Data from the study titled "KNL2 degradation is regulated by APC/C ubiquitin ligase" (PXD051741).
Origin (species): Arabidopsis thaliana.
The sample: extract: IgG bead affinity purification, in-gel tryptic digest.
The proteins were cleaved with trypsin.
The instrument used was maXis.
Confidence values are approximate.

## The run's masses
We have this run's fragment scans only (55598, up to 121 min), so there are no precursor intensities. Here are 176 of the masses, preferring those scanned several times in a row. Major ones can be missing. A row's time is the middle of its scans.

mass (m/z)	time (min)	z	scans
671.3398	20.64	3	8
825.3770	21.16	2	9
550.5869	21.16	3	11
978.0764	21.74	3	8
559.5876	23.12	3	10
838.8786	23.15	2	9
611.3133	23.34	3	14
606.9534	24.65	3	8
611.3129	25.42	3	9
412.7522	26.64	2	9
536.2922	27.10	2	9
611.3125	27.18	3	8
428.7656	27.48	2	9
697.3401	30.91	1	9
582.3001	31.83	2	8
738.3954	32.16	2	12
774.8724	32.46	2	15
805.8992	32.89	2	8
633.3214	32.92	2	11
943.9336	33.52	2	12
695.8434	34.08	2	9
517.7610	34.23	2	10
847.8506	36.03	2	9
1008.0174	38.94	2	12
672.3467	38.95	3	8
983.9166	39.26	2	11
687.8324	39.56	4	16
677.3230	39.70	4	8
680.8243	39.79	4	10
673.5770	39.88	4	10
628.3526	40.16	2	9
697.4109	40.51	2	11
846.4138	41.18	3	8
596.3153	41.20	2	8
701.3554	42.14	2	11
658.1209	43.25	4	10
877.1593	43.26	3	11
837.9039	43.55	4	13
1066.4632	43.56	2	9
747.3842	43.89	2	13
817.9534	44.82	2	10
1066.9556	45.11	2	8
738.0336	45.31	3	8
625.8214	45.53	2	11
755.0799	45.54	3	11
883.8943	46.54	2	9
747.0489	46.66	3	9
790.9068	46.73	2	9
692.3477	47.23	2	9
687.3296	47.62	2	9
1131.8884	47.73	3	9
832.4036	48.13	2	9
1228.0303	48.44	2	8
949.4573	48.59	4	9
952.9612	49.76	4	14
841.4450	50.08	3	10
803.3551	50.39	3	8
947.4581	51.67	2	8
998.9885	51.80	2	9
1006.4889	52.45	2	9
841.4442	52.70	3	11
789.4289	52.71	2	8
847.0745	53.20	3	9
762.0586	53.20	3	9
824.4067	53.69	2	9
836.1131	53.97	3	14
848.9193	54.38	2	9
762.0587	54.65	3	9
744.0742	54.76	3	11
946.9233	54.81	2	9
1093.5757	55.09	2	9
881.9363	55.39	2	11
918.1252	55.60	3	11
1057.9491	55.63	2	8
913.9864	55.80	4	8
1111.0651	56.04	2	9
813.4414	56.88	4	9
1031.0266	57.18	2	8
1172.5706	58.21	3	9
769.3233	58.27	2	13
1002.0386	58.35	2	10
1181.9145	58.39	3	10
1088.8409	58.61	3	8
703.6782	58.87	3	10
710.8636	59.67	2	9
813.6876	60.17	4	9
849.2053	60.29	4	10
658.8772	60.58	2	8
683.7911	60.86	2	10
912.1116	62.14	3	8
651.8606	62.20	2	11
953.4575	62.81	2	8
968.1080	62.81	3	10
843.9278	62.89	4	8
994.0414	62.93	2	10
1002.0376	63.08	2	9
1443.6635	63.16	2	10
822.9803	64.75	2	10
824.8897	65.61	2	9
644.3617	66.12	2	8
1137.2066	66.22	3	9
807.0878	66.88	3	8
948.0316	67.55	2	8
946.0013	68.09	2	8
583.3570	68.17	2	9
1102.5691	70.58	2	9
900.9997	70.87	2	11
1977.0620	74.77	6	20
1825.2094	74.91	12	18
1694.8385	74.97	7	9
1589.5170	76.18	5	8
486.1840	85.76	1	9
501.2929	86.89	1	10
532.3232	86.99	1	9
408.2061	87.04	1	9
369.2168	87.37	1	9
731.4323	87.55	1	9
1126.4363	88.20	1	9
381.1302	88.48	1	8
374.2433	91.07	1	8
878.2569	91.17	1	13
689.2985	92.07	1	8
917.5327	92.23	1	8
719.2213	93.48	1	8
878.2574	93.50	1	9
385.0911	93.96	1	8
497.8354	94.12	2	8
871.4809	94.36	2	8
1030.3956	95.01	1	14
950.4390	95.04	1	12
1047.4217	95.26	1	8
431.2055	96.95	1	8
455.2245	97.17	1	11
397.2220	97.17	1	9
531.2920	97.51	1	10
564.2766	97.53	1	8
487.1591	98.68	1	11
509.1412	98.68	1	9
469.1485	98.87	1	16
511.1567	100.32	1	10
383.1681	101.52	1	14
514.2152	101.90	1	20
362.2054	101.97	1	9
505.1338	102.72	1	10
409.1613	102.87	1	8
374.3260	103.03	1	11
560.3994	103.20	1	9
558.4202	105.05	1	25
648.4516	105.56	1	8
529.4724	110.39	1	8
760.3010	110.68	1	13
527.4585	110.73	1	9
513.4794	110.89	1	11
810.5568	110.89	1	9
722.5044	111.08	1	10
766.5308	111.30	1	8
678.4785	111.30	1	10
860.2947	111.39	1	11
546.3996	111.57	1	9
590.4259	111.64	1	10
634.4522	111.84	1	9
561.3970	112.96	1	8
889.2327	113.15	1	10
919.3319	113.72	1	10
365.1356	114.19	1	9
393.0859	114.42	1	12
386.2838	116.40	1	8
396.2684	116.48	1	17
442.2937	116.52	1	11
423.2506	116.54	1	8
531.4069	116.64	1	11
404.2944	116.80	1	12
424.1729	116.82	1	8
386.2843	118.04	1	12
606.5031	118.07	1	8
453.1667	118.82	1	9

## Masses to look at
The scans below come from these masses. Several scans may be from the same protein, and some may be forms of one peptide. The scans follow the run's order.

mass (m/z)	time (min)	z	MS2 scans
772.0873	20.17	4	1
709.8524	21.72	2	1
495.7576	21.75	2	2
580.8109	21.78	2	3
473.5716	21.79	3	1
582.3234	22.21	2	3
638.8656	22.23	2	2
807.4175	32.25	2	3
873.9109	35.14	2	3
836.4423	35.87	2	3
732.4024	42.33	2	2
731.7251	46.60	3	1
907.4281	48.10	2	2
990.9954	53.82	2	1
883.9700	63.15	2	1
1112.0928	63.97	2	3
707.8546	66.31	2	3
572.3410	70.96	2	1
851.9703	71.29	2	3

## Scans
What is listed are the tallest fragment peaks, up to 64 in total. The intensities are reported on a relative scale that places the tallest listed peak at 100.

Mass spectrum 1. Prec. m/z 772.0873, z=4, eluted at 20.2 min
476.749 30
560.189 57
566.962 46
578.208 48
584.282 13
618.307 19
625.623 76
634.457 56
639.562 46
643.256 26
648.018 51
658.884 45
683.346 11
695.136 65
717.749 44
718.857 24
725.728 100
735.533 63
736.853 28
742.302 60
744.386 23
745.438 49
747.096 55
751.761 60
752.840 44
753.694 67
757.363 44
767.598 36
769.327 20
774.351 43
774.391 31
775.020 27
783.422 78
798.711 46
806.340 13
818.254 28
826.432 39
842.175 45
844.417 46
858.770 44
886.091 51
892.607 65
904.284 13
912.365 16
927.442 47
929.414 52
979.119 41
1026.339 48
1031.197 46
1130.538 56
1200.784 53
Best match: none found

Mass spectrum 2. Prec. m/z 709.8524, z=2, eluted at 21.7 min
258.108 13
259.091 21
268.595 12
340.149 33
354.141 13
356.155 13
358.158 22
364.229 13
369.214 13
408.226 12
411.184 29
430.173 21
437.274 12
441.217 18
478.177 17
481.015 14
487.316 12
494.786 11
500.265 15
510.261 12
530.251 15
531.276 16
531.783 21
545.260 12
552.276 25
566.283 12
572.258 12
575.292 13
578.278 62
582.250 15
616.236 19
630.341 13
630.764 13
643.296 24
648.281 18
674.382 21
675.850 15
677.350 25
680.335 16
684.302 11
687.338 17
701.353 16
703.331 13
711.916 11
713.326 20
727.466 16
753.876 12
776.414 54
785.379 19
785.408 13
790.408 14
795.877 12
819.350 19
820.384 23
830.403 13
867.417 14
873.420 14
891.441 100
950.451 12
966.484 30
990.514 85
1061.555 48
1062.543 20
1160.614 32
Best match: EEVAVDVVHEHR (0.99)
Peak assignments:
258.108 13 n/a
259.091 21 b2
268.595 12 n/a
340.149 33 b3-H2O
354.141 13 n/a
356.155 13 n/a
358.158 22 b3
364.229 13 n/a
369.214 13 n/a
408.226 12 n/a
411.184 29 b4-H2O
430.173 21 n/a
437.274 12 n/a
441.217 18 y3
478.177 17 n/a
481.015 14 n/a
487.316 12 n/a
494.786 11 n/a
500.265 15 n/a
510.261 12 b5-H2O
530.251 15 n/a
531.276 16 y9^2+
531.783 21 y9^2+ isotope
545.260 12 b10-H2O^2+
552.276 25 n/a
566.283 12 n/a
572.258 12 n/a
575.292 13 n/a
578.278 62 y4
582.250 15 n/a
616.236 19 n/a
630.341 13 n/a
630.764 13 n/a
643.296 24 b6
648.281 18 n/a
674.382 21 n/a
675.850 15 n/a
677.350 25 y5
680.335 16 n/a
684.302 11 n/a
687.338 17 n/a
701.353 16 precursor-NH3^2+
703.331 13 n/a
711.916 11 n/a
713.326 20 n/a
727.466 16 n/a
753.876 12 n/a
776.414 54 y6
785.379 19 n/a
785.408 13 n/a
790.408 14 n/a
795.877 12 n/a
819.350 19 n/a
820.384 23 n/a
830.403 13 n/a
867.417 14 n/a
873.420 14 y7-H2O
891.441 100 y7
950.451 12 n/a
966.484 30 n/a
990.514 85 y8
1061.555 48 y9
1062.543 20 n/a
1160.614 32 y10

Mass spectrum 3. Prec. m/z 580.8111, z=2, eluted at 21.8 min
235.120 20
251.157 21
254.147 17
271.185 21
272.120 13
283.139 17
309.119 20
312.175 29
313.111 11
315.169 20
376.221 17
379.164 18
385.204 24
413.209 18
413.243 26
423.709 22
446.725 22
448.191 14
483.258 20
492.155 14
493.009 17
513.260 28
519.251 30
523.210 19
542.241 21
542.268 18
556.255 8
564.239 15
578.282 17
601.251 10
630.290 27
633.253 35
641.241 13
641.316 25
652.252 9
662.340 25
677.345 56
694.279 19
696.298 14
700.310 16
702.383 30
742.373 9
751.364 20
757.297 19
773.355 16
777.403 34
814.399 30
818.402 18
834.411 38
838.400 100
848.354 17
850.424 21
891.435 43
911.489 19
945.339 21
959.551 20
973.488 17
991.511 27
Against scan 2, this peptide measures about 258.08 Da lighter. Recurring here: that scan's y5 and y7. Moved by the same mass: that scan's b6 to 385.204 (b4 here).
Best match: VAVDVVHEHR (0.99)
Peak assignments:
235.120 20 n/a
251.157 21 n/a
254.147 17 n/a
271.185 21 n/a
272.120 13 n/a
283.139 17 n/a
309.119 20 n/a
312.175 29 y2
313.111 11 n/a
315.169 20 n/a
376.221 17 n/a
379.164 18 n/a
385.204 24 b4
413.209 18 n/a
413.243 26 n/a
423.709 22 n/a
446.725 22 n/a
448.191 14 n/a
483.258 20 n/a
492.155 14 n/a
493.009 17 n/a
513.260 28 n/a
519.251 30 n/a
523.210 19 n/a
542.241 21 n/a
542.268 18 n/a
556.255 8 n/a
564.239 15 n/a
578.282 17 n/a
601.251 10 n/a
630.290 27 n/a
633.253 35 n/a
641.241 13 n/a
641.316 25 n/a
652.252 9 n/a
662.340 25 n/a
677.345 56 y5
694.279 19 n/a
696.298 14 n/a
700.310 16 n/a
702.383 30 b7-H2O
742.373 9 n/a
751.364 20 n/a
757.297 19 n/a
773.355 16 n/a
777.403 34 n/a
814.399 30 n/a
818.402 18 n/a
834.411 38 n/a
838.400 100 n/a
848.354 17 n/a
850.424 21 n/a
891.435 43 y7
911.489 19 n/a
945.339 21 n/a
959.551 20 n/a
973.488 17 n/a
991.511 27 n/a

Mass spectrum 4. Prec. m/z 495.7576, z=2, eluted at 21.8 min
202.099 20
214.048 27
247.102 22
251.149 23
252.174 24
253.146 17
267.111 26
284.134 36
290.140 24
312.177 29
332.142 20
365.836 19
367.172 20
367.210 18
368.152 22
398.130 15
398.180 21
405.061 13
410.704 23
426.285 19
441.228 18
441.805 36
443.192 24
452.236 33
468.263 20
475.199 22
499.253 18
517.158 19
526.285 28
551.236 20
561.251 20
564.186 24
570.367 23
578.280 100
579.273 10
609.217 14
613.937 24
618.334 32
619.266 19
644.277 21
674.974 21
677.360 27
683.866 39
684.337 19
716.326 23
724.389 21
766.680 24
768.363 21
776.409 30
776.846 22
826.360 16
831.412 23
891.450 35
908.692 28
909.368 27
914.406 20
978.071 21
Against scan 3, the neutral mass is about 170.11 Da lighter. Recurring here: scan 3's y2, y5 and y7.
Best match: VDVVHEHR (0.99)
Peak assignments:
202.099 20 n/a
214.048 27 n/a
247.102 22 n/a
251.149 23 n/a
252.174 24 n/a
253.146 17 n/a
267.111 26 n/a
284.134 36 n/a
290.140 24 n/a
312.177 29 y2
332.142 20 n/a
365.836 19 n/a
367.172 20 n/a
367.210 18 n/a
368.152 22 n/a
398.130 15 n/a
398.180 21 n/a
405.061 13 n/a
410.704 23 n/a
426.285 19 n/a
441.228 18 y3
441.805 36 n/a
443.192 24 n/a
452.236 33 n/a
468.263 20 n/a
475.199 22 n/a
499.253 18 n/a
517.158 19 n/a
526.285 28 n/a
551.236 20 n/a
561.251 20 y4-NH3
564.186 24 n/a
570.367 23 n/a
578.280 100 y4
579.273 10 n/a
609.217 14 n/a
613.937 24 n/a
618.334 32 n/a
619.266 19 n/a
644.277 21 n/a
674.974 21 n/a
677.360 27 y5
683.866 39 n/a
684.337 19 n/a
716.326 23 n/a
724.389 21 n/a
766.680 24 n/a
768.363 21 n/a
776.409 30 y6
776.846 22 n/a
826.360 16 n/a
831.412 23 n/a
891.450 35 y7
908.692 28 n/a
909.368 27 n/a
914.406 20 n/a
978.071 21 n/a

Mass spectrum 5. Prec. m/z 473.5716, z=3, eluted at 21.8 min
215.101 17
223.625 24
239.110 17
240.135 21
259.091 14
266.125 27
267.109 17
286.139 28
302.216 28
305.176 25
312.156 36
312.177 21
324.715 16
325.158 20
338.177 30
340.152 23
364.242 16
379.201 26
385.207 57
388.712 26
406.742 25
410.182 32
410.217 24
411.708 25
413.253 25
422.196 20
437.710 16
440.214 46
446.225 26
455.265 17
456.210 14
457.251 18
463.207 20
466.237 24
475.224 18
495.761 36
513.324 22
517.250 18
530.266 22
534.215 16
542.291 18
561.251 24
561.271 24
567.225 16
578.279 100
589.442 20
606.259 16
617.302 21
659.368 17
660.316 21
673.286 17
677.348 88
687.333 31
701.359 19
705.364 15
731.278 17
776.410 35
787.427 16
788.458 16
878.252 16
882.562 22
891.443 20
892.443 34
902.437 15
Same neutral mass as scan 2, in a different charge state and at about the same time. Recurring here: that scan's b2, y4, y5, y6 and y7.
Best match: EEVAVDVVHEHR (0.99)
Peak assignments:
215.101 17 n/a
223.625 24 n/a
239.110 17 n/a
240.135 21 n/a
259.091 14 b2
266.125 27 n/a
267.109 17 n/a
286.139 28 internal-AVD
302.216 28 n/a
305.176 25 n/a
312.156 36 n/a
312.177 21 y2
324.715 16 n/a
325.158 20 n/a
338.177 30 n/a
340.152 23 b3-H2O
364.242 16 n/a
379.201 26 n/a
385.207 57 internal-VAVD
388.712 26 y6^2+
406.742 25 n/a
410.182 32 n/a
410.217 24 n/a
411.708 25 n/a
413.253 25 n/a
422.196 20 n/a
437.710 16 y7-NH3^2+
440.214 46 n/a
446.225 26 y7^2+
455.265 17 n/a
456.210 14 n/a
457.251 18 n/a
463.207 20 n/a
466.237 24 n/a
475.224 18 n/a
495.761 36 y8^2+
513.324 22 n/a
517.250 18 n/a
530.266 22 n/a
534.215 16 n/a
542.291 18 n/a
561.251 24 y4-NH3
561.271 24 n/a
567.225 16 n/a
578.279 100 y4
589.442 20 n/a
606.259 16 n/a
617.302 21 n/a
659.368 17 n/a
660.316 21 y5-NH3
673.286 17 n/a
677.348 88 y5
687.333 31 n/a
701.359 19 n/a
705.364 15 n/a
731.278 17 n/a
776.410 35 y6
787.427 16 n/a
788.458 16 n/a
878.252 16 n/a
882.562 22 n/a
891.443 20 y7
892.443 34 n/a
902.437 15 n/a

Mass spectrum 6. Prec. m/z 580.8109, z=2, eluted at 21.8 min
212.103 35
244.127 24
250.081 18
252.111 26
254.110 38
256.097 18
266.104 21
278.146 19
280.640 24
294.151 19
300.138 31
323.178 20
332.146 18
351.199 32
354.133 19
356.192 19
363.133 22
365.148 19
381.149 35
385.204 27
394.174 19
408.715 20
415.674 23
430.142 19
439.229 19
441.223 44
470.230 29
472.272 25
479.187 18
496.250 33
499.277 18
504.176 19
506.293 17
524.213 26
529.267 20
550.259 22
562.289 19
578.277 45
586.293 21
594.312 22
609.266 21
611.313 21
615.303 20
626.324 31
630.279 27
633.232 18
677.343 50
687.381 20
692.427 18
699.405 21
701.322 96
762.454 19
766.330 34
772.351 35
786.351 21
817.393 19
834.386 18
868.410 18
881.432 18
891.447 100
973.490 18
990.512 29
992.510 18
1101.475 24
The same precursor as scan 3 and at about the same time. Shared peaks include that scan's b4, y5 and y7.
Best match: VAVDVVHEHR (0.99)
Peak assignments:
212.103 35 n/a
244.127 24 n/a
250.081 18 n/a
252.111 26 n/a
254.110 38 n/a
256.097 18 n/a
266.104 21 n/a
278.146 19 n/a
280.640 24 n/a
294.151 19 n/a
300.138 31 n/a
323.178 20 n/a
332.146 18 n/a
351.199 32 n/a
354.133 19 n/a
356.192 19 n/a
363.133 22 n/a
365.148 19 n/a
381.149 35 n/a
385.204 27 b4
394.174 19 n/a
408.715 20 n/a
415.674 23 n/a
430.142 19 n/a
439.229 19 n/a
441.223 44 y3
470.230 29 n/a
472.272 25 n/a
479.187 18 n/a
496.250 33 n/a
499.277 18 n/a
504.176 19 n/a
506.293 17 n/a
524.213 26 n/a
529.267 20 n/a
550.259 22 n/a
562.289 19 n/a
578.277 45 y4
586.293 21 n/a
594.312 22 n/a
609.266 21 n/a
611.313 21 n/a
615.303 20 n/a
626.324 31 n/a
630.279 27 n/a
633.232 18 n/a
677.343 50 y5
687.381 20 n/a
692.427 18 n/a
699.405 21 n/a
701.322 96 n/a
762.454 19 n/a
766.330 34 n/a
772.351 35 n/a
786.351 21 n/a
817.393 19 n/a
834.386 18 n/a
868.410 18 n/a
881.432 18 n/a
891.447 100 y7
973.490 18 y8-NH3
990.512 29 y8
992.510 18 n/a
1101.475 24 n/a

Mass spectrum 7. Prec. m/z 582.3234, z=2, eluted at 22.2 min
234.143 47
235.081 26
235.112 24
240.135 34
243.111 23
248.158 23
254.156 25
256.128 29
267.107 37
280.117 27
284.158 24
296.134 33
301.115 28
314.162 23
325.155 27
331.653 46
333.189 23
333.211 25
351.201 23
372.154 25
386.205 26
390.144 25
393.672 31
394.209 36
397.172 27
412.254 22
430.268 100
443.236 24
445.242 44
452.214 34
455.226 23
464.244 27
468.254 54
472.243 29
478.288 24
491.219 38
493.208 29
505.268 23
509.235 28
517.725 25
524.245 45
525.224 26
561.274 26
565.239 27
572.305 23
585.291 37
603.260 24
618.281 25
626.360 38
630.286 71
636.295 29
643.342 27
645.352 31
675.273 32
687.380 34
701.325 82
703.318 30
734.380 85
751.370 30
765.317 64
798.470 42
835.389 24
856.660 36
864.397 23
Best match: VEHGTPIPVSK (0.99)
Peak assignments:
234.143 47 y2
235.081 26 n/a
235.112 24 n/a
240.135 34 n/a
243.111 23 n/a
248.158 23 n/a
254.156 25 n/a
256.128 29 n/a
267.107 37 n/a
280.117 27 n/a
284.158 24 n/a
296.134 33 n/a
301.115 28 n/a
314.162 23 n/a
325.155 27 n/a
331.653 46 n/a
333.189 23 n/a
333.211 25 y3
351.201 23 n/a
372.154 25 n/a
386.205 26 n/a
390.144 25 n/a
393.672 31 n/a
394.209 36 n/a
397.172 27 n/a
412.254 22 y4-H2O
430.268 100 y4
443.236 24 n/a
445.242 44 n/a
452.214 34 n/a
455.226 23 n/a
464.244 27 n/a
468.254 54 n/a
472.243 29 n/a
478.288 24 n/a
491.219 38 n/a
493.208 29 n/a
505.268 23 n/a
509.235 28 n/a
517.725 25 n/a
524.245 45 b5
525.224 26 n/a
561.274 26 n/a
565.239 27 n/a
572.305 23 n/a
585.291 37 n/a
603.260 24 n/a
618.281 25 n/a
626.360 38 n/a
630.286 71 n/a
636.295 29 n/a
643.342 27 n/a
645.352 31 n/a
675.273 32 n/a
687.380 34 n/a
701.325 82 n/a
703.318 30 n/a
734.380 85 b7
751.370 30 n/a
765.317 64 n/a
798.470 42 y8
835.389 24 n/a
856.660 36 n/a
864.397 23 n/a

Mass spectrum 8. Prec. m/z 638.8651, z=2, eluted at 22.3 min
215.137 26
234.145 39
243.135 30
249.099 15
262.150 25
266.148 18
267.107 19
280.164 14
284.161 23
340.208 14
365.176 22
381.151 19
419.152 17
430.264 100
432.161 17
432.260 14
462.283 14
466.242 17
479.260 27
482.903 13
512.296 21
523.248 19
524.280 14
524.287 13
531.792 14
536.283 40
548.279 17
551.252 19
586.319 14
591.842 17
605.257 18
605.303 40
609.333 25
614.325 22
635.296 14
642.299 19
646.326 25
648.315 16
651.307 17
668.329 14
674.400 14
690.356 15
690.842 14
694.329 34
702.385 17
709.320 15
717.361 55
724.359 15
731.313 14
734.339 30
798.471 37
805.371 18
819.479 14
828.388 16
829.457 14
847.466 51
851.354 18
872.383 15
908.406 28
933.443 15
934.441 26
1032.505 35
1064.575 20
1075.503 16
Relative to scan 7, this peptide measures about 113.08 Da heavier. Shared peaks include that scan's y2, y4 and y8. Moved by the same mass: that scan's b7 to 847.466 (b8 here).
Best match: IVEHGTPIPVSK (0.90)
Peak assignments:
215.137 26 n/a
234.145 39 y2
243.135 30 n/a
249.099 15 n/a
262.150 25 n/a
266.148 18 internal-PVS-H2O
267.107 19 n/a
280.164 14 n/a
284.161 23 internal-PVS
340.208 14 n/a
365.176 22 n/a
381.151 19 n/a
419.152 17 n/a
430.264 100 y4
432.161 17 n/a
432.260 14 n/a
462.283 14 n/a
466.242 17 n/a
479.260 27 b4
482.903 13 n/a
512.296 21 n/a
523.248 19 n/a
524.280 14 y10-NH3^2+
524.287 13 n/a
531.792 14 n/a
536.283 40 b5
548.279 17 n/a
551.252 19 n/a
586.319 14 n/a
591.842 17 n/a
605.257 18 n/a
605.303 40 n/a
609.333 25 n/a
614.325 22 n/a
635.296 14 n/a
642.299 19 n/a
646.326 25 n/a
648.315 16 n/a
651.307 17 n/a
668.329 14 n/a
674.400 14 n/a
690.356 15 n/a
690.842 14 n/a
694.329 34 n/a
702.385 17 n/a
709.320 15 n/a
717.361 55 n/a
724.359 15 n/a
731.313 14 n/a
734.339 30 n/a
798.471 37 y8
805.371 18 n/a
819.479 14 n/a
828.388 16 n/a
829.457 14 b8-H2O
847.466 51 b8
851.354 18 n/a
872.383 15 n/a
908.406 28 n/a
933.443 15 n/a
934.441 26 n/a
1032.505 35 n/a
1064.575 20 y10
1075.503 16 n/a

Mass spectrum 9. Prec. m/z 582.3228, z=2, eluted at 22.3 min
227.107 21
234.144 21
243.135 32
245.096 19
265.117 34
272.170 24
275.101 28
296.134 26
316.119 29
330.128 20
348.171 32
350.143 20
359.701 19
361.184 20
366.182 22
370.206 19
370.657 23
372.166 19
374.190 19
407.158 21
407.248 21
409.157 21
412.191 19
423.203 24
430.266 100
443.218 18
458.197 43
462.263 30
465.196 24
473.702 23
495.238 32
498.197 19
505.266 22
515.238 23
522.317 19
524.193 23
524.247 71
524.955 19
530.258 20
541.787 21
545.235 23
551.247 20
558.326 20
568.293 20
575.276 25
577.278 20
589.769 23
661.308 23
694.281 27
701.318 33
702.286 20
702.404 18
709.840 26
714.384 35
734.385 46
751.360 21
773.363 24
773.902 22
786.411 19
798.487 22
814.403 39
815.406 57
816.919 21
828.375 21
The same precursor as scan 7 and at about the same time. The peaks in common include that scan's b5, b7, y2, y4 and y8.
Best match: VEHGTPIPVSK (0.95)
Peak assignments:
227.107 21 n/a
234.144 21 y2
243.135 32 n/a
245.096 19 n/a
265.117 34 n/a
272.170 24 n/a
275.101 28 n/a
296.134 26 internal-HGT
316.119 29 n/a
330.128 20 n/a
348.171 32 b3-H2O
350.143 20 n/a
359.701 19 n/a
361.184 20 n/a
366.182 22 b3
370.206 19 n/a
370.657 23 n/a
372.166 19 n/a
374.190 19 n/a
407.158 21 n/a
407.248 21 n/a
409.157 21 n/a
412.191 19 n/a
423.203 24 b4
430.266 100 y4
443.218 18 n/a
458.197 43 n/a
462.263 30 n/a
465.196 24 n/a
473.702 23 n/a
495.238 32 n/a
498.197 19 n/a
505.266 22 n/a
515.238 23 n/a
522.317 19 n/a
524.193 23 n/a
524.247 71 b5
524.955 19 n/a
530.258 20 n/a
541.787 21 n/a
545.235 23 n/a
551.247 20 n/a
558.326 20 n/a
568.293 20 n/a
575.276 25 n/a
577.278 20 n/a
589.769 23 n/a
661.308 23 n/a
694.281 27 n/a
701.318 33 n/a
702.286 20 n/a
702.404 18 n/a
709.840 26 n/a
714.384 35 n/a
734.385 46 b7
751.360 21 n/a
773.363 24 n/a
773.902 22 n/a
786.411 19 n/a
798.487 22 y8
814.403 39 n/a
815.406 57 n/a
816.919 21 n/a
828.375 21 n/a

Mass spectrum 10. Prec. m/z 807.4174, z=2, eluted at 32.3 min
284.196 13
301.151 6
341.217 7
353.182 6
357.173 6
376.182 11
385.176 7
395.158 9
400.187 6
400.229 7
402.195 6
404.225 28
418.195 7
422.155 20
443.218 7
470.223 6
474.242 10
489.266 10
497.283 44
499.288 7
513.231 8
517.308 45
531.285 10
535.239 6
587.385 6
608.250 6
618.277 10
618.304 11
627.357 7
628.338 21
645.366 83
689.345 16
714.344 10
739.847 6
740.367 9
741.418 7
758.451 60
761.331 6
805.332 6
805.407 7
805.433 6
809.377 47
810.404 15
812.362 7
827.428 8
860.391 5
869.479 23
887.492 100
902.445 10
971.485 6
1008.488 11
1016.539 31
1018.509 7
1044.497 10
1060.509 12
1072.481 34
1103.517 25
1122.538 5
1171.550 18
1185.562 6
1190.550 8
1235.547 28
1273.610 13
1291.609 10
Best match: LNLAVNSGSGNIGQNR (0.90)
Peak assignments:
284.196 13 n/a
301.151 6 n/a
341.217 7 b3
353.182 6 n/a
357.173 6 n/a
376.182 11 n/a
385.176 7 n/a
395.158 9 n/a
400.187 6 y3-NH3
400.229 7 n/a
402.195 6 n/a
404.225 28 n/a
418.195 7 n/a
422.155 20 n/a
443.218 7 y9-NH3^2+
470.223 6 n/a
474.242 10 y4
489.266 10 n/a
497.283 44 n/a
499.288 7 n/a
513.231 8 n/a
517.308 45 n/a
531.285 10 n/a
535.239 6 n/a
587.385 6 n/a
608.250 6 n/a
618.277 10 n/a
618.304 11 n/a
627.357 7 n/a
628.338 21 n/a
645.366 83 n/a
689.345 16 n/a
714.344 10 n/a
739.847 6 n/a
740.367 9 n/a
741.418 7 n/a
758.451 60 n/a
761.331 6 n/a
805.332 6 n/a
805.407 7 n/a
805.433 6 n/a
809.377 47 n/a
810.404 15 n/a
812.362 7 n/a
827.428 8 n/a
860.391 5 n/a
869.479 23 n/a
887.492 100 n/a
902.445 10 y9
971.485 6 n/a
1008.488 11 n/a
1016.539 31 n/a
1018.509 7 n/a
1044.497 10 n/a
1060.509 12 n/a
1072.481 34 n/a
1103.517 25 y11
1122.538 5 n/a
1171.550 18 n/a
1185.562 6 y12-NH3
1190.550 8 n/a
1235.547 28 n/a
1273.610 13 y13
1291.609 10 n/a

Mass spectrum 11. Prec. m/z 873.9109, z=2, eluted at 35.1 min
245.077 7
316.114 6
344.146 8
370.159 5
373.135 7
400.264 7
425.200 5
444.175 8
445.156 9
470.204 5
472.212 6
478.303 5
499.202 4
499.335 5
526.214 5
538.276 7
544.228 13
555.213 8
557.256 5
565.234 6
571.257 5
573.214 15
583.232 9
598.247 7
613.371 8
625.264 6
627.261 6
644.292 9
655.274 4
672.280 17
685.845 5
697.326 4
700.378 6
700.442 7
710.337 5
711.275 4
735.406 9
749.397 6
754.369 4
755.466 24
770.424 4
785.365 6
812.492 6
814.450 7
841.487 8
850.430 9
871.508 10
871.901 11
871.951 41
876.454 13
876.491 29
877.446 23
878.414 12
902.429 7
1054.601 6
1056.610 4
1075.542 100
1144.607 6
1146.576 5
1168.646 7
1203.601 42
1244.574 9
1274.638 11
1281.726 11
Best match: EVDEAGAPQDQEAFIK (0.99)
Peak assignments:
245.077 7 n/a
316.114 6 internal-DEA
344.146 8 b3
370.159 5 n/a
373.135 7 internal-DQE
400.264 7 n/a
425.200 5 n/a
444.175 8 internal-DQEA
445.156 9 n/a
470.204 5 n/a
472.212 6 n/a
478.303 5 y4
499.202 4 n/a
499.335 5 n/a
526.214 5 b5-H2O
538.276 7 y9^2+
544.228 13 b5
555.213 8 n/a
557.256 5 n/a
565.234 6 n/a
571.257 5 n/a
573.214 15 n/a
583.232 9 b6-H2O
598.247 7 internal-PQDQE
613.371 8 n/a
625.264 6 n/a
627.261 6 n/a
644.292 9 a7
655.274 4 n/a
672.280 17 b7
685.845 5 n/a
697.326 4 n/a
700.378 6 n/a
700.442 7 n/a
710.337 5 n/a
711.275 4 n/a
735.406 9 y6
749.397 6 n/a
754.369 4 n/a
755.466 24 n/a
770.424 4 n/a
785.365 6 n/a
812.492 6 n/a
814.450 7 n/a
841.487 8 n/a
850.430 9 y7
871.508 10 n/a
871.901 11 n/a
871.951 41 n/a
876.454 13 n/a
876.491 29 n/a
877.446 23 n/a
878.414 12 n/a
902.429 7 n/a
1054.601 6 n/a
1056.610 4 n/a
1075.542 100 y9
1144.607 6 n/a
1146.576 5 y10
1168.646 7 n/a
1203.601 42 y11
1244.574 9 n/a
1274.638 11 y12
1281.726 11 n/a

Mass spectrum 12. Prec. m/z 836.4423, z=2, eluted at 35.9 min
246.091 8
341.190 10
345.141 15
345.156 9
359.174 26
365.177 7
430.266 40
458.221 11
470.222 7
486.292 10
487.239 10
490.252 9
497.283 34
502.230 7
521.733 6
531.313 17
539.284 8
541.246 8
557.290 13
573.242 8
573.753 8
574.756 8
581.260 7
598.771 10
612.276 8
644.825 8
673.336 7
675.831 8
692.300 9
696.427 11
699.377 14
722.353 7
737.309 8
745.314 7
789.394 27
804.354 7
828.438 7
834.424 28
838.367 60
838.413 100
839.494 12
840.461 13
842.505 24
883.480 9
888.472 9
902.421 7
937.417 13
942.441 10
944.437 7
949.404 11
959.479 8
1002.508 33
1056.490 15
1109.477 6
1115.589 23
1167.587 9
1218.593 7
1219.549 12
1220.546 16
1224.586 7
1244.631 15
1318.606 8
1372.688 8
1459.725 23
Best match: VISQELNVEETPVSK (0.99)
Peak assignments:
246.091 8 n/a
341.190 10 n/a
345.141 15 internal-SQE
345.156 9 n/a
359.174 26 n/a
365.177 7 n/a
430.266 40 y4
458.221 11 internal-ISQE
470.222 7 n/a
486.292 10 n/a
487.239 10 n/a
490.252 9 n/a
497.283 34 n/a
502.230 7 n/a
521.733 6 n/a
531.313 17 y5
539.284 8 b5-H2O
541.246 8 n/a
557.290 13 b5
573.242 8 n/a
573.753 8 n/a
574.756 8 n/a
581.260 7 n/a
598.771 10 n/a
612.276 8 n/a
644.825 8 n/a
673.336 7 n/a
675.831 8 n/a
692.300 9 n/a
696.427 11 n/a
699.377 14 n/a
722.353 7 n/a
737.309 8 n/a
745.314 7 n/a
789.394 27 y7
804.354 7 n/a
828.438 7 n/a
834.424 28 n/a
838.367 60 n/a
838.413 100 n/a
839.494 12 n/a
840.461 13 n/a
842.505 24 n/a
883.480 9 b8
888.472 9 y8
902.421 7 n/a
937.417 13 n/a
942.441 10 n/a
944.437 7 n/a
949.404 11 n/a
959.479 8 n/a
1002.508 33 y9
1056.490 15 n/a
1109.477 6 n/a
1115.589 23 y10
1167.587 9 n/a
1218.593 7 n/a
1219.549 12 n/a
1220.546 16 n/a
1224.586 7 n/a
1244.631 15 y11
1318.606 8 n/a
1372.688 8 y12
1459.725 23 y13

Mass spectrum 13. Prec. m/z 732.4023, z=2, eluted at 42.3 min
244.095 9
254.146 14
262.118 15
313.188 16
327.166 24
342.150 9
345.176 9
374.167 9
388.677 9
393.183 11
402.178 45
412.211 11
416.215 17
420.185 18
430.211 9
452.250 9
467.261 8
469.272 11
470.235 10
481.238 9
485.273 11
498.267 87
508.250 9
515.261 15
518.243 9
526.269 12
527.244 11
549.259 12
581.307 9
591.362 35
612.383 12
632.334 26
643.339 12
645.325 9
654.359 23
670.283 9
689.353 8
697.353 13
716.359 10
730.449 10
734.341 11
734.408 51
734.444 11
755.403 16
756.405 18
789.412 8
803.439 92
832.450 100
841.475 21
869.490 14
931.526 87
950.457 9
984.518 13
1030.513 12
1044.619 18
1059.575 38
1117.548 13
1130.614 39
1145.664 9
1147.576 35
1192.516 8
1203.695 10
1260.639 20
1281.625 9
Best match: NFGTIKPDGVFLR (0.99)
Peak assignments:
244.095 9 n/a
254.146 14 n/a
262.118 15 b2
313.188 16 n/a
327.166 24 n/a
342.150 9 n/a
345.176 9 n/a
374.167 9 n/a
388.677 9 n/a
393.183 11 n/a
402.178 45 b4-H2O
412.211 11 n/a
416.215 17 n/a
420.185 18 b4
430.211 9 n/a
452.250 9 n/a
467.261 8 n/a
469.272 11 n/a
470.235 10 n/a
481.238 9 n/a
485.273 11 n/a
498.267 87 n/a
508.250 9 n/a
515.261 15 b5-H2O
518.243 9 n/a
526.269 12 n/a
527.244 11 n/a
549.259 12 n/a
581.307 9 n/a
591.362 35 y5
612.383 12 n/a
632.334 26 n/a
643.339 12 n/a
645.325 9 n/a
654.359 23 n/a
670.283 9 n/a
689.353 8 y6-NH3
697.353 13 n/a
716.359 10 n/a
730.449 10 n/a
734.341 11 n/a
734.408 51 n/a
734.444 11 n/a
755.403 16 n/a
756.405 18 n/a
789.412 8 n/a
803.439 92 y7
832.450 100 n/a
841.475 21 n/a
869.490 14 n/a
931.526 87 y8
950.457 9 n/a
984.518 13 n/a
1030.513 12 n/a
1044.619 18 y9
1059.575 38 n/a
1117.548 13 n/a
1130.614 39 n/a
1145.664 9 y10
1147.576 35 n/a
1192.516 8 n/a
1203.695 10 n/a
1260.639 20 n/a
1281.625 9 n/a

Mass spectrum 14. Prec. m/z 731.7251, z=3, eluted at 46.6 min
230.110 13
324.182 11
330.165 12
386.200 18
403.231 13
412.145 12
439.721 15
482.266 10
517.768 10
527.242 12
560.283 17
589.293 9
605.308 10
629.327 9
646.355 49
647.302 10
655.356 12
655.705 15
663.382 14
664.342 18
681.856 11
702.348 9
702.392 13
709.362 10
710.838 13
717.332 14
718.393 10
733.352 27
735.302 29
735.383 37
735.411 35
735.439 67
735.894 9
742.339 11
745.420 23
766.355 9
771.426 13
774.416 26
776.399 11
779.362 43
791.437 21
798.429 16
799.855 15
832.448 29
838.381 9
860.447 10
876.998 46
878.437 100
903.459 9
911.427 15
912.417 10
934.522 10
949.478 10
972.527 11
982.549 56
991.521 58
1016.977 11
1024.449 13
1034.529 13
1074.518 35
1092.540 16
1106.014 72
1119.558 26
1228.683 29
Best match: NDPNPLWKPVSLSVQQVGSK (0.90)
Peak assignments:
230.110 13 n/a
324.182 11 n/a
330.165 12 n/a
386.200 18 n/a
403.231 13 n/a
412.145 12 n/a
439.721 15 n/a
482.266 10 n/a
517.768 10 n/a
527.242 12 n/a
560.283 17 n/a
589.293 9 n/a
605.308 10 n/a
629.327 9 y6-NH3
646.355 49 y6
647.302 10 n/a
655.356 12 n/a
655.705 15 n/a
663.382 14 n/a
664.342 18 n/a
681.856 11 n/a
702.348 9 n/a
702.392 13 n/a
709.362 10 n/a
710.838 13 n/a
717.332 14 n/a
718.393 10 n/a
733.352 27 n/a
735.302 29 n/a
735.383 37 n/a
735.411 35 n/a
735.439 67 n/a
735.894 9 n/a
742.339 11 n/a
745.420 23 y7
766.355 9 n/a
771.426 13 n/a
774.416 26 b14^2+
776.399 11 n/a
779.362 43 n/a
791.437 21 n/a
798.429 16 n/a
799.855 15 n/a
832.448 29 y8
838.381 9 n/a
860.447 10 n/a
876.998 46 y16^2+
878.437 100 n/a
903.459 9 n/a
911.427 15 n/a
912.417 10 n/a
934.522 10 n/a
949.478 10 n/a
972.527 11 n/a
982.549 56 y18^2+
991.521 58 n/a
1016.977 11 n/a
1024.449 13 n/a
1034.529 13 n/a
1074.518 35 n/a
1092.540 16 n/a
1106.014 72 n/a
1119.558 26 n/a
1228.683 29 y12

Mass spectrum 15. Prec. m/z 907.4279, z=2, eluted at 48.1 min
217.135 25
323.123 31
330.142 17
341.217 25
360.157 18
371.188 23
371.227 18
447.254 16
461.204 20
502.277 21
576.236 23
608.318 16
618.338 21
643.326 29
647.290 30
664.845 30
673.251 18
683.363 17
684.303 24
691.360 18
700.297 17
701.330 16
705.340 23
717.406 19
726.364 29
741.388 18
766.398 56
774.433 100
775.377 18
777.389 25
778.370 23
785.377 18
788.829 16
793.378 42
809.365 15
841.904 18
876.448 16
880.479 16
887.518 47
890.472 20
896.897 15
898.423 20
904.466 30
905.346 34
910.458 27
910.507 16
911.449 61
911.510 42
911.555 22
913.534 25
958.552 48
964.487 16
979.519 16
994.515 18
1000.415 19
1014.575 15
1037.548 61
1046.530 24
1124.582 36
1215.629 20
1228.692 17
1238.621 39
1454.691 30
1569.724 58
Best match: MIDTDNSGTITFEELK (0.99)
Peak assignments:
217.135 25 a2
323.123 31 n/a
330.142 17 n/a
341.217 25 n/a
360.157 18 b3
371.188 23 n/a
371.227 18 y3-H2O
447.254 16 n/a
461.204 20 b4
502.277 21 n/a
576.236 23 b5
608.318 16 n/a
618.338 21 n/a
643.326 29 n/a
647.290 30 n/a
664.845 30 n/a
673.251 18 b6-NH3
683.363 17 n/a
684.303 24 n/a
691.360 18 n/a
700.297 17 n/a
701.330 16 n/a
705.340 23 n/a
717.406 19 n/a
726.364 29 n/a
741.388 18 n/a
766.398 56 y6
774.433 100 n/a
775.377 18 n/a
777.389 25 n/a
778.370 23 n/a
785.377 18 y14^2+
788.829 16 n/a
793.378 42 n/a
809.365 15 n/a
841.904 18 y15^2+
876.448 16 n/a
880.479 16 n/a
887.518 47 n/a
890.472 20 n/a
896.897 15 n/a
898.423 20 precursor-H2O^2+
904.466 30 n/a
905.346 34 n/a
910.458 27 n/a
910.507 16 n/a
911.449 61 n/a
911.510 42 n/a
911.555 22 n/a
913.534 25 n/a
958.552 48 n/a
964.487 16 n/a
979.519 16 n/a
994.515 18 n/a
1000.415 19 n/a
1014.575 15 n/a
1037.548 61 y9
1046.530 24 n/a
1124.582 36 y10
1215.629 20 n/a
1228.692 17 n/a
1238.621 39 y11
1454.691 30 y13
1569.724 58 y14

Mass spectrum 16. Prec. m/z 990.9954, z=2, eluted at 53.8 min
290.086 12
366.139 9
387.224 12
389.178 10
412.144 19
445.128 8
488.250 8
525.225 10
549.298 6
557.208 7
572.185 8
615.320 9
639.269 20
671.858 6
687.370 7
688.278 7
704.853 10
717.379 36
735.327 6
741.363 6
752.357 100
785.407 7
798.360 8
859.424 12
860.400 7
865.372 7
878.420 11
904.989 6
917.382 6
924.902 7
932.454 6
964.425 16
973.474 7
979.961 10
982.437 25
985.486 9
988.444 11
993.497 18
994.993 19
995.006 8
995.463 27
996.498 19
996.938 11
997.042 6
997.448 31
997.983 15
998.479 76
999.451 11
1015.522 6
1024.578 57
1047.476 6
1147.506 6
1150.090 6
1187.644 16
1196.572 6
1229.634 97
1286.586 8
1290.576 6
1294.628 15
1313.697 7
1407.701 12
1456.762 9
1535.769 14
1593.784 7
Best match: (pyro)-QNGELNLPGSASLPSSGIEK (0.90)
Peak assignments:
290.086 12 n/a
366.139 9 n/a
387.224 12 n/a
389.178 10 n/a
412.144 19 b4
445.128 8 n/a
488.250 8 n/a
525.225 10 b5
549.298 6 n/a
557.208 7 n/a
572.185 8 n/a
615.320 9 y13^2+
639.269 20 b6
671.858 6 y14^2+
687.370 7 n/a
688.278 7 n/a
704.853 10 n/a
717.379 36 y7
735.327 6 b7-NH3
741.363 6 n/a
752.357 100 b7
785.407 7 n/a
798.360 8 n/a
859.424 12 n/a
860.400 7 n/a
865.372 7 n/a
878.420 11 n/a
904.989 6 n/a
917.382 6 n/a
924.902 7 n/a
932.454 6 n/a
964.425 16 n/a
973.474 7 n/a
979.961 10 n/a
982.437 25 n/a
985.486 9 n/a
988.444 11 n/a
993.497 18 n/a
994.993 19 n/a
995.006 8 n/a
995.463 27 n/a
996.498 19 n/a
996.938 11 n/a
997.042 6 n/a
997.448 31 n/a
997.983 15 n/a
998.479 76 n/a
999.451 11 n/a
1015.522 6 n/a
1024.578 57 n/a
1047.476 6 b11-NH3
1147.506 6 n/a
1150.090 6 n/a
1187.644 16 n/a
1196.572 6 n/a
1229.634 97 y13
1286.586 8 n/a
1290.576 6 n/a
1294.628 15 n/a
1313.697 7 n/a
1407.701 12 n/a
1456.762 9 y15
1535.769 14 n/a
1593.784 7 n/a

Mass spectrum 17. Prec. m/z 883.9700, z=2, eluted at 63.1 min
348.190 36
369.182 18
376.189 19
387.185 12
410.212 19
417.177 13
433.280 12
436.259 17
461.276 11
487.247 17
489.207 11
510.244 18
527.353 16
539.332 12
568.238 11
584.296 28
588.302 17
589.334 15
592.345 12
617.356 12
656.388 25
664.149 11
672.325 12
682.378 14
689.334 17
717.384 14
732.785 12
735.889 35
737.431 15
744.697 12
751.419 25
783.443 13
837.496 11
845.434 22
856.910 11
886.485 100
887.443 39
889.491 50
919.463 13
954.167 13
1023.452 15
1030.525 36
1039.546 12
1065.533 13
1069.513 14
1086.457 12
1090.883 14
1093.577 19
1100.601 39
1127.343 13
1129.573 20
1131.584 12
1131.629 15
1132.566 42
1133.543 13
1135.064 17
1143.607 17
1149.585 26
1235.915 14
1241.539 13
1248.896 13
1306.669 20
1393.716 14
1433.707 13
Best match: LAYLYLANDILQNSR (0.90)
Peak assignments:
348.190 36 b3
369.182 18 n/a
376.189 19 y3
387.185 12 n/a
410.212 19 n/a
417.177 13 n/a
433.280 12 a4
436.259 17 n/a
461.276 11 b4
487.247 17 n/a
489.207 11 n/a
510.244 18 n/a
527.353 16 n/a
539.332 12 n/a
568.238 11 n/a
584.296 28 n/a
588.302 17 n/a
589.334 15 n/a
592.345 12 n/a
617.356 12 n/a
656.388 25 n/a
664.149 11 n/a
672.325 12 n/a
682.378 14 n/a
689.334 17 n/a
717.384 14 n/a
732.785 12 n/a
735.889 35 n/a
737.431 15 b6
744.697 12 n/a
751.419 25 n/a
783.443 13 n/a
837.496 11 n/a
845.434 22 y7
856.910 11 n/a
886.485 100 n/a
887.443 39 n/a
889.491 50 n/a
919.463 13 n/a
954.167 13 n/a
1023.452 15 n/a
1030.525 36 y9
1039.546 12 n/a
1065.533 13 n/a
1069.513 14 n/a
1086.457 12 n/a
1090.883 14 n/a
1093.577 19 n/a
1100.601 39 n/a
1127.343 13 n/a
1129.573 20 n/a
1131.584 12 n/a
1131.629 15 n/a
1132.566 42 n/a
1133.543 13 n/a
1135.064 17 n/a
1143.607 17 y10
1149.585 26 n/a
1235.915 14 n/a
1241.539 13 n/a
1248.896 13 n/a
1306.669 20 y11
1393.716 14 n/a
1433.707 13 n/a

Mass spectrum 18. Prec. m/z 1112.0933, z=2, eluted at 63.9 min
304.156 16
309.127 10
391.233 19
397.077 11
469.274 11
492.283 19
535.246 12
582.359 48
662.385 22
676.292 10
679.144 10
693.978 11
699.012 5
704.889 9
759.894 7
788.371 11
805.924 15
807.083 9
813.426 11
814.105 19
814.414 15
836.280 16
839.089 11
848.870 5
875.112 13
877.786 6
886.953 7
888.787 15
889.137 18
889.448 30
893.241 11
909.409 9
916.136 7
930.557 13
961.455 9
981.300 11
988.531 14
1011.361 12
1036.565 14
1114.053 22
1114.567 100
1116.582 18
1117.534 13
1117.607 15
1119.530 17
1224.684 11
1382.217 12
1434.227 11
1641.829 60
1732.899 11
Best match: LVIAGQPEQLDNPWGITPFK (0.60)
Peak assignments:
304.156 16 n/a
309.127 10 n/a
391.233 19 y3
397.077 11 n/a
469.274 11 n/a
492.283 19 y4
535.246 12 n/a
582.359 48 b6
662.385 22 y6
676.292 10 n/a
679.144 10 n/a
693.978 11 n/a
699.012 5 n/a
704.889 9 n/a
759.894 7 n/a
788.371 11 n/a
805.924 15 n/a
807.083 9 n/a
813.426 11 n/a
814.105 19 n/a
814.414 15 n/a
836.280 16 n/a
839.089 11 n/a
848.870 5 n/a
875.112 13 n/a
877.786 6 n/a
886.953 7 n/a
888.787 15 n/a
889.137 18 n/a
889.448 30 n/a
893.241 11 n/a
909.409 9 n/a
916.136 7 n/a
930.557 13 n/a
961.455 9 n/a
981.300 11 n/a
988.531 14 n/a
1011.361 12 n/a
1036.565 14 n/a
1114.053 22 n/a
1114.567 100 n/a
1116.582 18 n/a
1117.534 13 n/a
1117.607 15 n/a
1119.530 17 n/a
1224.684 11 n/a
1382.217 12 n/a
1434.227 11 n/a
1641.829 60 y14
1732.899 11 n/a

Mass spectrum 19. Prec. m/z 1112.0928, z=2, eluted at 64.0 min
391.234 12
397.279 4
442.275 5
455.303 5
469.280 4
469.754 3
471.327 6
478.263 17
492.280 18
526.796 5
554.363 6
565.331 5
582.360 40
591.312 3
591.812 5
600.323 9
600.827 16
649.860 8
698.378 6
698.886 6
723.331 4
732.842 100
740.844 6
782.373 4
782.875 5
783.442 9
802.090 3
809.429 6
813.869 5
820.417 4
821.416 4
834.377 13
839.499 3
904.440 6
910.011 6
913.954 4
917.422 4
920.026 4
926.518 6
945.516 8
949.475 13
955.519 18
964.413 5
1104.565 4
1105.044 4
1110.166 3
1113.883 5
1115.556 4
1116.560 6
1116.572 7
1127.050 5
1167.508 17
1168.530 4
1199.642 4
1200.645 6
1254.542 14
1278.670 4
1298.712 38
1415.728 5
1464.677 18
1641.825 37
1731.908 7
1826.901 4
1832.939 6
Best match: LVIAGQPEQLDNPWGITPFK (0.90)
Peak assignments:
391.234 12 y3
397.279 4 b4
442.275 5 n/a
455.303 5 n/a
469.280 4 n/a
469.754 3 n/a
471.327 6 n/a
478.263 17 n/a
492.280 18 y4
526.796 5 n/a
554.363 6 a6
565.331 5 b6-NH3
582.360 40 b6
591.312 3 n/a
591.812 5 n/a
600.323 9 n/a
600.827 16 n/a
649.860 8 n/a
698.378 6 n/a
698.886 6 n/a
723.331 4 n/a
732.842 100 n/a
740.844 6 n/a
782.373 4 n/a
782.875 5 n/a
783.442 9 n/a
802.090 3 n/a
809.429 6 n/a
813.869 5 n/a
820.417 4 n/a
821.416 4 y14^2+
834.377 13 n/a
839.499 3 n/a
904.440 6 n/a
910.011 6 n/a
913.954 4 y16^2+
917.422 4 n/a
920.026 4 n/a
926.518 6 n/a
945.516 8 y8
949.475 13 y17^2+
955.519 18 n/a
964.413 5 n/a
1104.565 4 n/a
1105.044 4 n/a
1110.166 3 n/a
1113.883 5 n/a
1115.556 4 n/a
1116.560 6 n/a
1116.572 7 n/a
1127.050 5 n/a
1167.508 17 n/a
1168.530 4 n/a
1199.642 4 n/a
1200.645 6 n/a
1254.542 14 n/a
1278.670 4 b12
1298.712 38 n/a
1415.728 5 y12
1464.677 18 n/a
1641.825 37 y14
1731.908 7 b16
1826.901 4 y16
1832.939 6 b17

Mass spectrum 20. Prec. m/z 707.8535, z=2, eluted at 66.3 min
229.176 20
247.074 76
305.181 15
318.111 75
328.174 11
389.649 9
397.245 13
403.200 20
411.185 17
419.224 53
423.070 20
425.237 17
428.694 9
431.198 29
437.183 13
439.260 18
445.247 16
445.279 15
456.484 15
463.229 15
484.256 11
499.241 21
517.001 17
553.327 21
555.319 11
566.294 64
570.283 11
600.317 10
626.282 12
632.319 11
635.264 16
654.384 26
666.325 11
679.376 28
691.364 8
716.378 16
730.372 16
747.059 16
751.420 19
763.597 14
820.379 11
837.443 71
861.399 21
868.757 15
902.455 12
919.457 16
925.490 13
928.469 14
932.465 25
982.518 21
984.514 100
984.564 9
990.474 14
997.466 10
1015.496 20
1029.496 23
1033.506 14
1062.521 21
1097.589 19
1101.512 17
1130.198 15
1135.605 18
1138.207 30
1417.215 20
Best match: MDALFSALFGGTGK (0.99)
Peak assignments:
229.176 20 n/a
247.074 76 b2
305.181 15 y3
318.111 75 b3
328.174 11 n/a
389.649 9 n/a
397.245 13 n/a
403.200 20 a4
411.185 17 n/a
419.224 53 y5
423.070 20 n/a
425.237 17 n/a
428.694 9 n/a
431.198 29 b4
437.183 13 n/a
439.260 18 n/a
445.247 16 n/a
445.279 15 n/a
456.484 15 n/a
463.229 15 n/a
484.256 11 n/a
499.241 21 n/a
517.001 17 n/a
553.327 21 n/a
555.319 11 n/a
566.294 64 y6
570.283 11 n/a
600.317 10 n/a
626.282 12 n/a
632.319 11 n/a
635.264 16 n/a
654.384 26 n/a
666.325 11 n/a
679.376 28 y7
691.364 8 n/a
716.378 16 n/a
730.372 16 n/a
747.059 16 n/a
751.420 19 n/a
763.597 14 n/a
820.379 11 n/a
837.443 71 y9
861.399 21 n/a
868.757 15 n/a
902.455 12 n/a
919.457 16 n/a
925.490 13 n/a
928.469 14 n/a
932.465 25 n/a
982.518 21 n/a
984.514 100 y10
984.564 9 n/a
990.474 14 n/a
997.466 10 n/a
1015.496 20 n/a
1029.496 23 n/a
1033.506 14 n/a
1062.521 21 n/a
1097.589 19 y11
1101.512 17 n/a
1130.198 15 n/a
1135.605 18 n/a
1138.207 30 n/a
1417.215 20 n/a

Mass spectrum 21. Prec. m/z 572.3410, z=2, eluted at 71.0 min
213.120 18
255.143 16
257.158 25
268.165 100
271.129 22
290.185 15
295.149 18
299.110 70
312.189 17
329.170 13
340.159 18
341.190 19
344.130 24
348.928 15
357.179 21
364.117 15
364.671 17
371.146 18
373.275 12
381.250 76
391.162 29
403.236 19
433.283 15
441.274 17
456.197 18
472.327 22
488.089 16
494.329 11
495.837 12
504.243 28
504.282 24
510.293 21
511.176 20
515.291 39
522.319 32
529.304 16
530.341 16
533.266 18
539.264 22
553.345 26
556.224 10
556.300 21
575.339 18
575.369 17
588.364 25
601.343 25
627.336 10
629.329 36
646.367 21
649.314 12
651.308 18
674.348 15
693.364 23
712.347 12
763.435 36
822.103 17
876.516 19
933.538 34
Best match: (+26)-LAGLLENFIK (0.40)
Peak assignments:
213.120 18 n/a
255.143 16 n/a
257.158 25 n/a
268.165 100 b3
271.129 22 n/a
290.185 15 n/a
295.149 18 n/a
299.110 70 n/a
312.189 17 n/a
329.170 13 n/a
340.159 18 n/a
341.190 19 n/a
344.130 24 n/a
348.928 15 n/a
357.179 21 internal-LEN
364.117 15 n/a
364.671 17 n/a
371.146 18 n/a
373.275 12 n/a
381.250 76 b4
391.162 29 internal-ENF
403.236 19 n/a
433.283 15 n/a
441.274 17 n/a
456.197 18 n/a
472.327 22 n/a
488.089 16 n/a
494.329 11 b5
495.837 12 n/a
504.243 28 internal-LENF
504.282 24 y4-NH3
510.293 21 n/a
511.176 20 n/a
515.291 39 n/a
522.319 32 n/a
529.304 16 n/a
530.341 16 n/a
533.266 18 n/a
539.264 22 n/a
553.345 26 n/a
556.224 10 n/a
556.300 21 n/a
575.339 18 n/a
575.369 17 n/a
588.364 25 n/a
601.343 25 n/a
627.336 10 n/a
629.329 36 n/a
646.367 21 n/a
649.314 12 n/a
651.308 18 n/a
674.348 15 n/a
693.364 23 n/a
712.347 12 n/a
763.435 36 y6
822.103 17 n/a
876.516 19 y7
933.538 34 y8

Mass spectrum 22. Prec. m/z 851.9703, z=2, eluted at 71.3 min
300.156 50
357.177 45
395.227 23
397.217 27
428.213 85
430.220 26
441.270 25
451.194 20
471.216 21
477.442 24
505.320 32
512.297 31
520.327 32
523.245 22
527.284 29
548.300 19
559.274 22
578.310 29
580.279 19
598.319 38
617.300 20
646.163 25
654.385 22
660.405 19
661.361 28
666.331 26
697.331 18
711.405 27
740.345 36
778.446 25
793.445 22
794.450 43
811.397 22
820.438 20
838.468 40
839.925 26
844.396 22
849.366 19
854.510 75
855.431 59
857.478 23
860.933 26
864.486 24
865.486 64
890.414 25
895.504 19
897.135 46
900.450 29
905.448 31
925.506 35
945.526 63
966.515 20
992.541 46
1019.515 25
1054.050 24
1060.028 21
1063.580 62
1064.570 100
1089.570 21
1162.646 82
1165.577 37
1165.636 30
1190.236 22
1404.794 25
Best match: ALDAGIVAQAALDVFTK (0.99)
Peak assignments:
300.156 50 b3
357.177 45 n/a
395.227 23 y3
397.217 27 n/a
428.213 85 b5
430.220 26 n/a
441.270 25 n/a
451.194 20 n/a
471.216 21 n/a
477.442 24 n/a
505.320 32 n/a
512.297 31 n/a
520.327 32 n/a
523.245 22 n/a
527.284 29 n/a
548.300 19 n/a
559.274 22 n/a
578.310 29 n/a
580.279 19 n/a
598.319 38 n/a
617.300 20 n/a
646.163 25 n/a
654.385 22 n/a
660.405 19 n/a
661.361 28 n/a
666.331 26 n/a
697.331 18 n/a
711.405 27 b8
740.345 36 n/a
778.446 25 n/a
793.445 22 y7
794.450 43 n/a
811.397 22 n/a
820.438 20 n/a
838.468 40 n/a
839.925 26 n/a
844.396 22 n/a
849.366 19 n/a
854.510 75 n/a
855.431 59 n/a
857.478 23 n/a
860.933 26 n/a
864.486 24 y8
865.486 64 n/a
890.414 25 n/a
895.504 19 n/a
897.135 46 n/a
900.450 29 n/a
905.448 31 n/a
925.506 35 n/a
945.526 63 n/a
966.515 20 n/a
992.541 46 y9
1019.515 25 n/a
1054.050 24 n/a
1060.028 21 n/a
1063.580 62 y10
1064.570 100 n/a
1089.570 21 n/a
1162.646 82 y11
1165.577 37 n/a
1165.636 30 n/a
1190.236 22 n/a
1404.794 25 n/a

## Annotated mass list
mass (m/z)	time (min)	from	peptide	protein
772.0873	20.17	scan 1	unknown	-
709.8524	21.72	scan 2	EEVAVDVVHEHR	Uncharacterized protein (A0A5S9YAR6)
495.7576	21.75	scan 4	VDVVHEHR	Uncharacterized protein (A0A5S9YAR6)
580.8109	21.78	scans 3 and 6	VAVDVVHEHR	Uncharacterized protein (A0A5S9YAR6)
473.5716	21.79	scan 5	EEVAVDVVHEHR	Uncharacterized protein (A0A5S9YAR6)
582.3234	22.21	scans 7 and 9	VEHGTPIPVSK	BON2 (or a close relative)
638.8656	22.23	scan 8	IVEHGTPIPVSK	BON2 (or a close relative)
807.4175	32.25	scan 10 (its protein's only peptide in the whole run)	LNLAVNSGSGNIGQNR	NOT2/NOT3/NOT5 C-terminal domain-containing protein (A0A654EIE3) (rests on one peptide)
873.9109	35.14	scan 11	EVDEAGAPQDQEAFIK	ARID5
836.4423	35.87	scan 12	VISQELNVEETPVSK	CBSCBSPB1
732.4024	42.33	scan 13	NFGTIKPDGVFLR	Uncharacterized protein (A0A5S9YAR6)
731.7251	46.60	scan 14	NDPNPLWKPVSLSVQQVGSK	BON2
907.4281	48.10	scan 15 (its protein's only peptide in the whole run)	MIDTDNSGTITFEELK	CPK4 (or a close relative) (rests on one peptide)
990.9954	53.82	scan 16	(pyro)-QNGELNLPGSASLPSSGIEK	ARID5
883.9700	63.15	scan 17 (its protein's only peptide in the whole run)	LAYLYLANDILQNSR	At3g26990 (Q66GK1) (rests on one peptide)
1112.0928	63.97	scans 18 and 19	LVIAGQPEQLDNPWGITPFK	ARID5
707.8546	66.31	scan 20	MDALFSALFGGTGK	At1g36730
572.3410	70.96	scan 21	(+26)-LAGLLENFIK (only a guess)	At1g36730 (or a close relative), if the peptide is right
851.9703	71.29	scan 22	ALDAGIVAQAALDVFTK	PGDH1

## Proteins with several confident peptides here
- Scans 2, 3, 4, 5, 6 and 13: 4 peptides of Uncharacterized protein (AN1_LOCUS24596, A0A5S9YAR6). These scans cover residues 216-227 and 343-355 of its 455 residues.
- Scans 7, 8, 9 and 14: 3 peptides of Protein BONZAI 2 (BON2, Q5S1W2). These scans cover residues 223-234 and 240-259 of its 586 residues. 2 of the peptides could also come from a close relative.
- Scans 11, 16 and 19: 3 peptides of AT-rich interactive domain-containing protein 5 (ARID5, Q0WNR6). These scans cover residues 135-150, 234-253 and 383-402 of its 434 residues. Scan 18 may belong here too.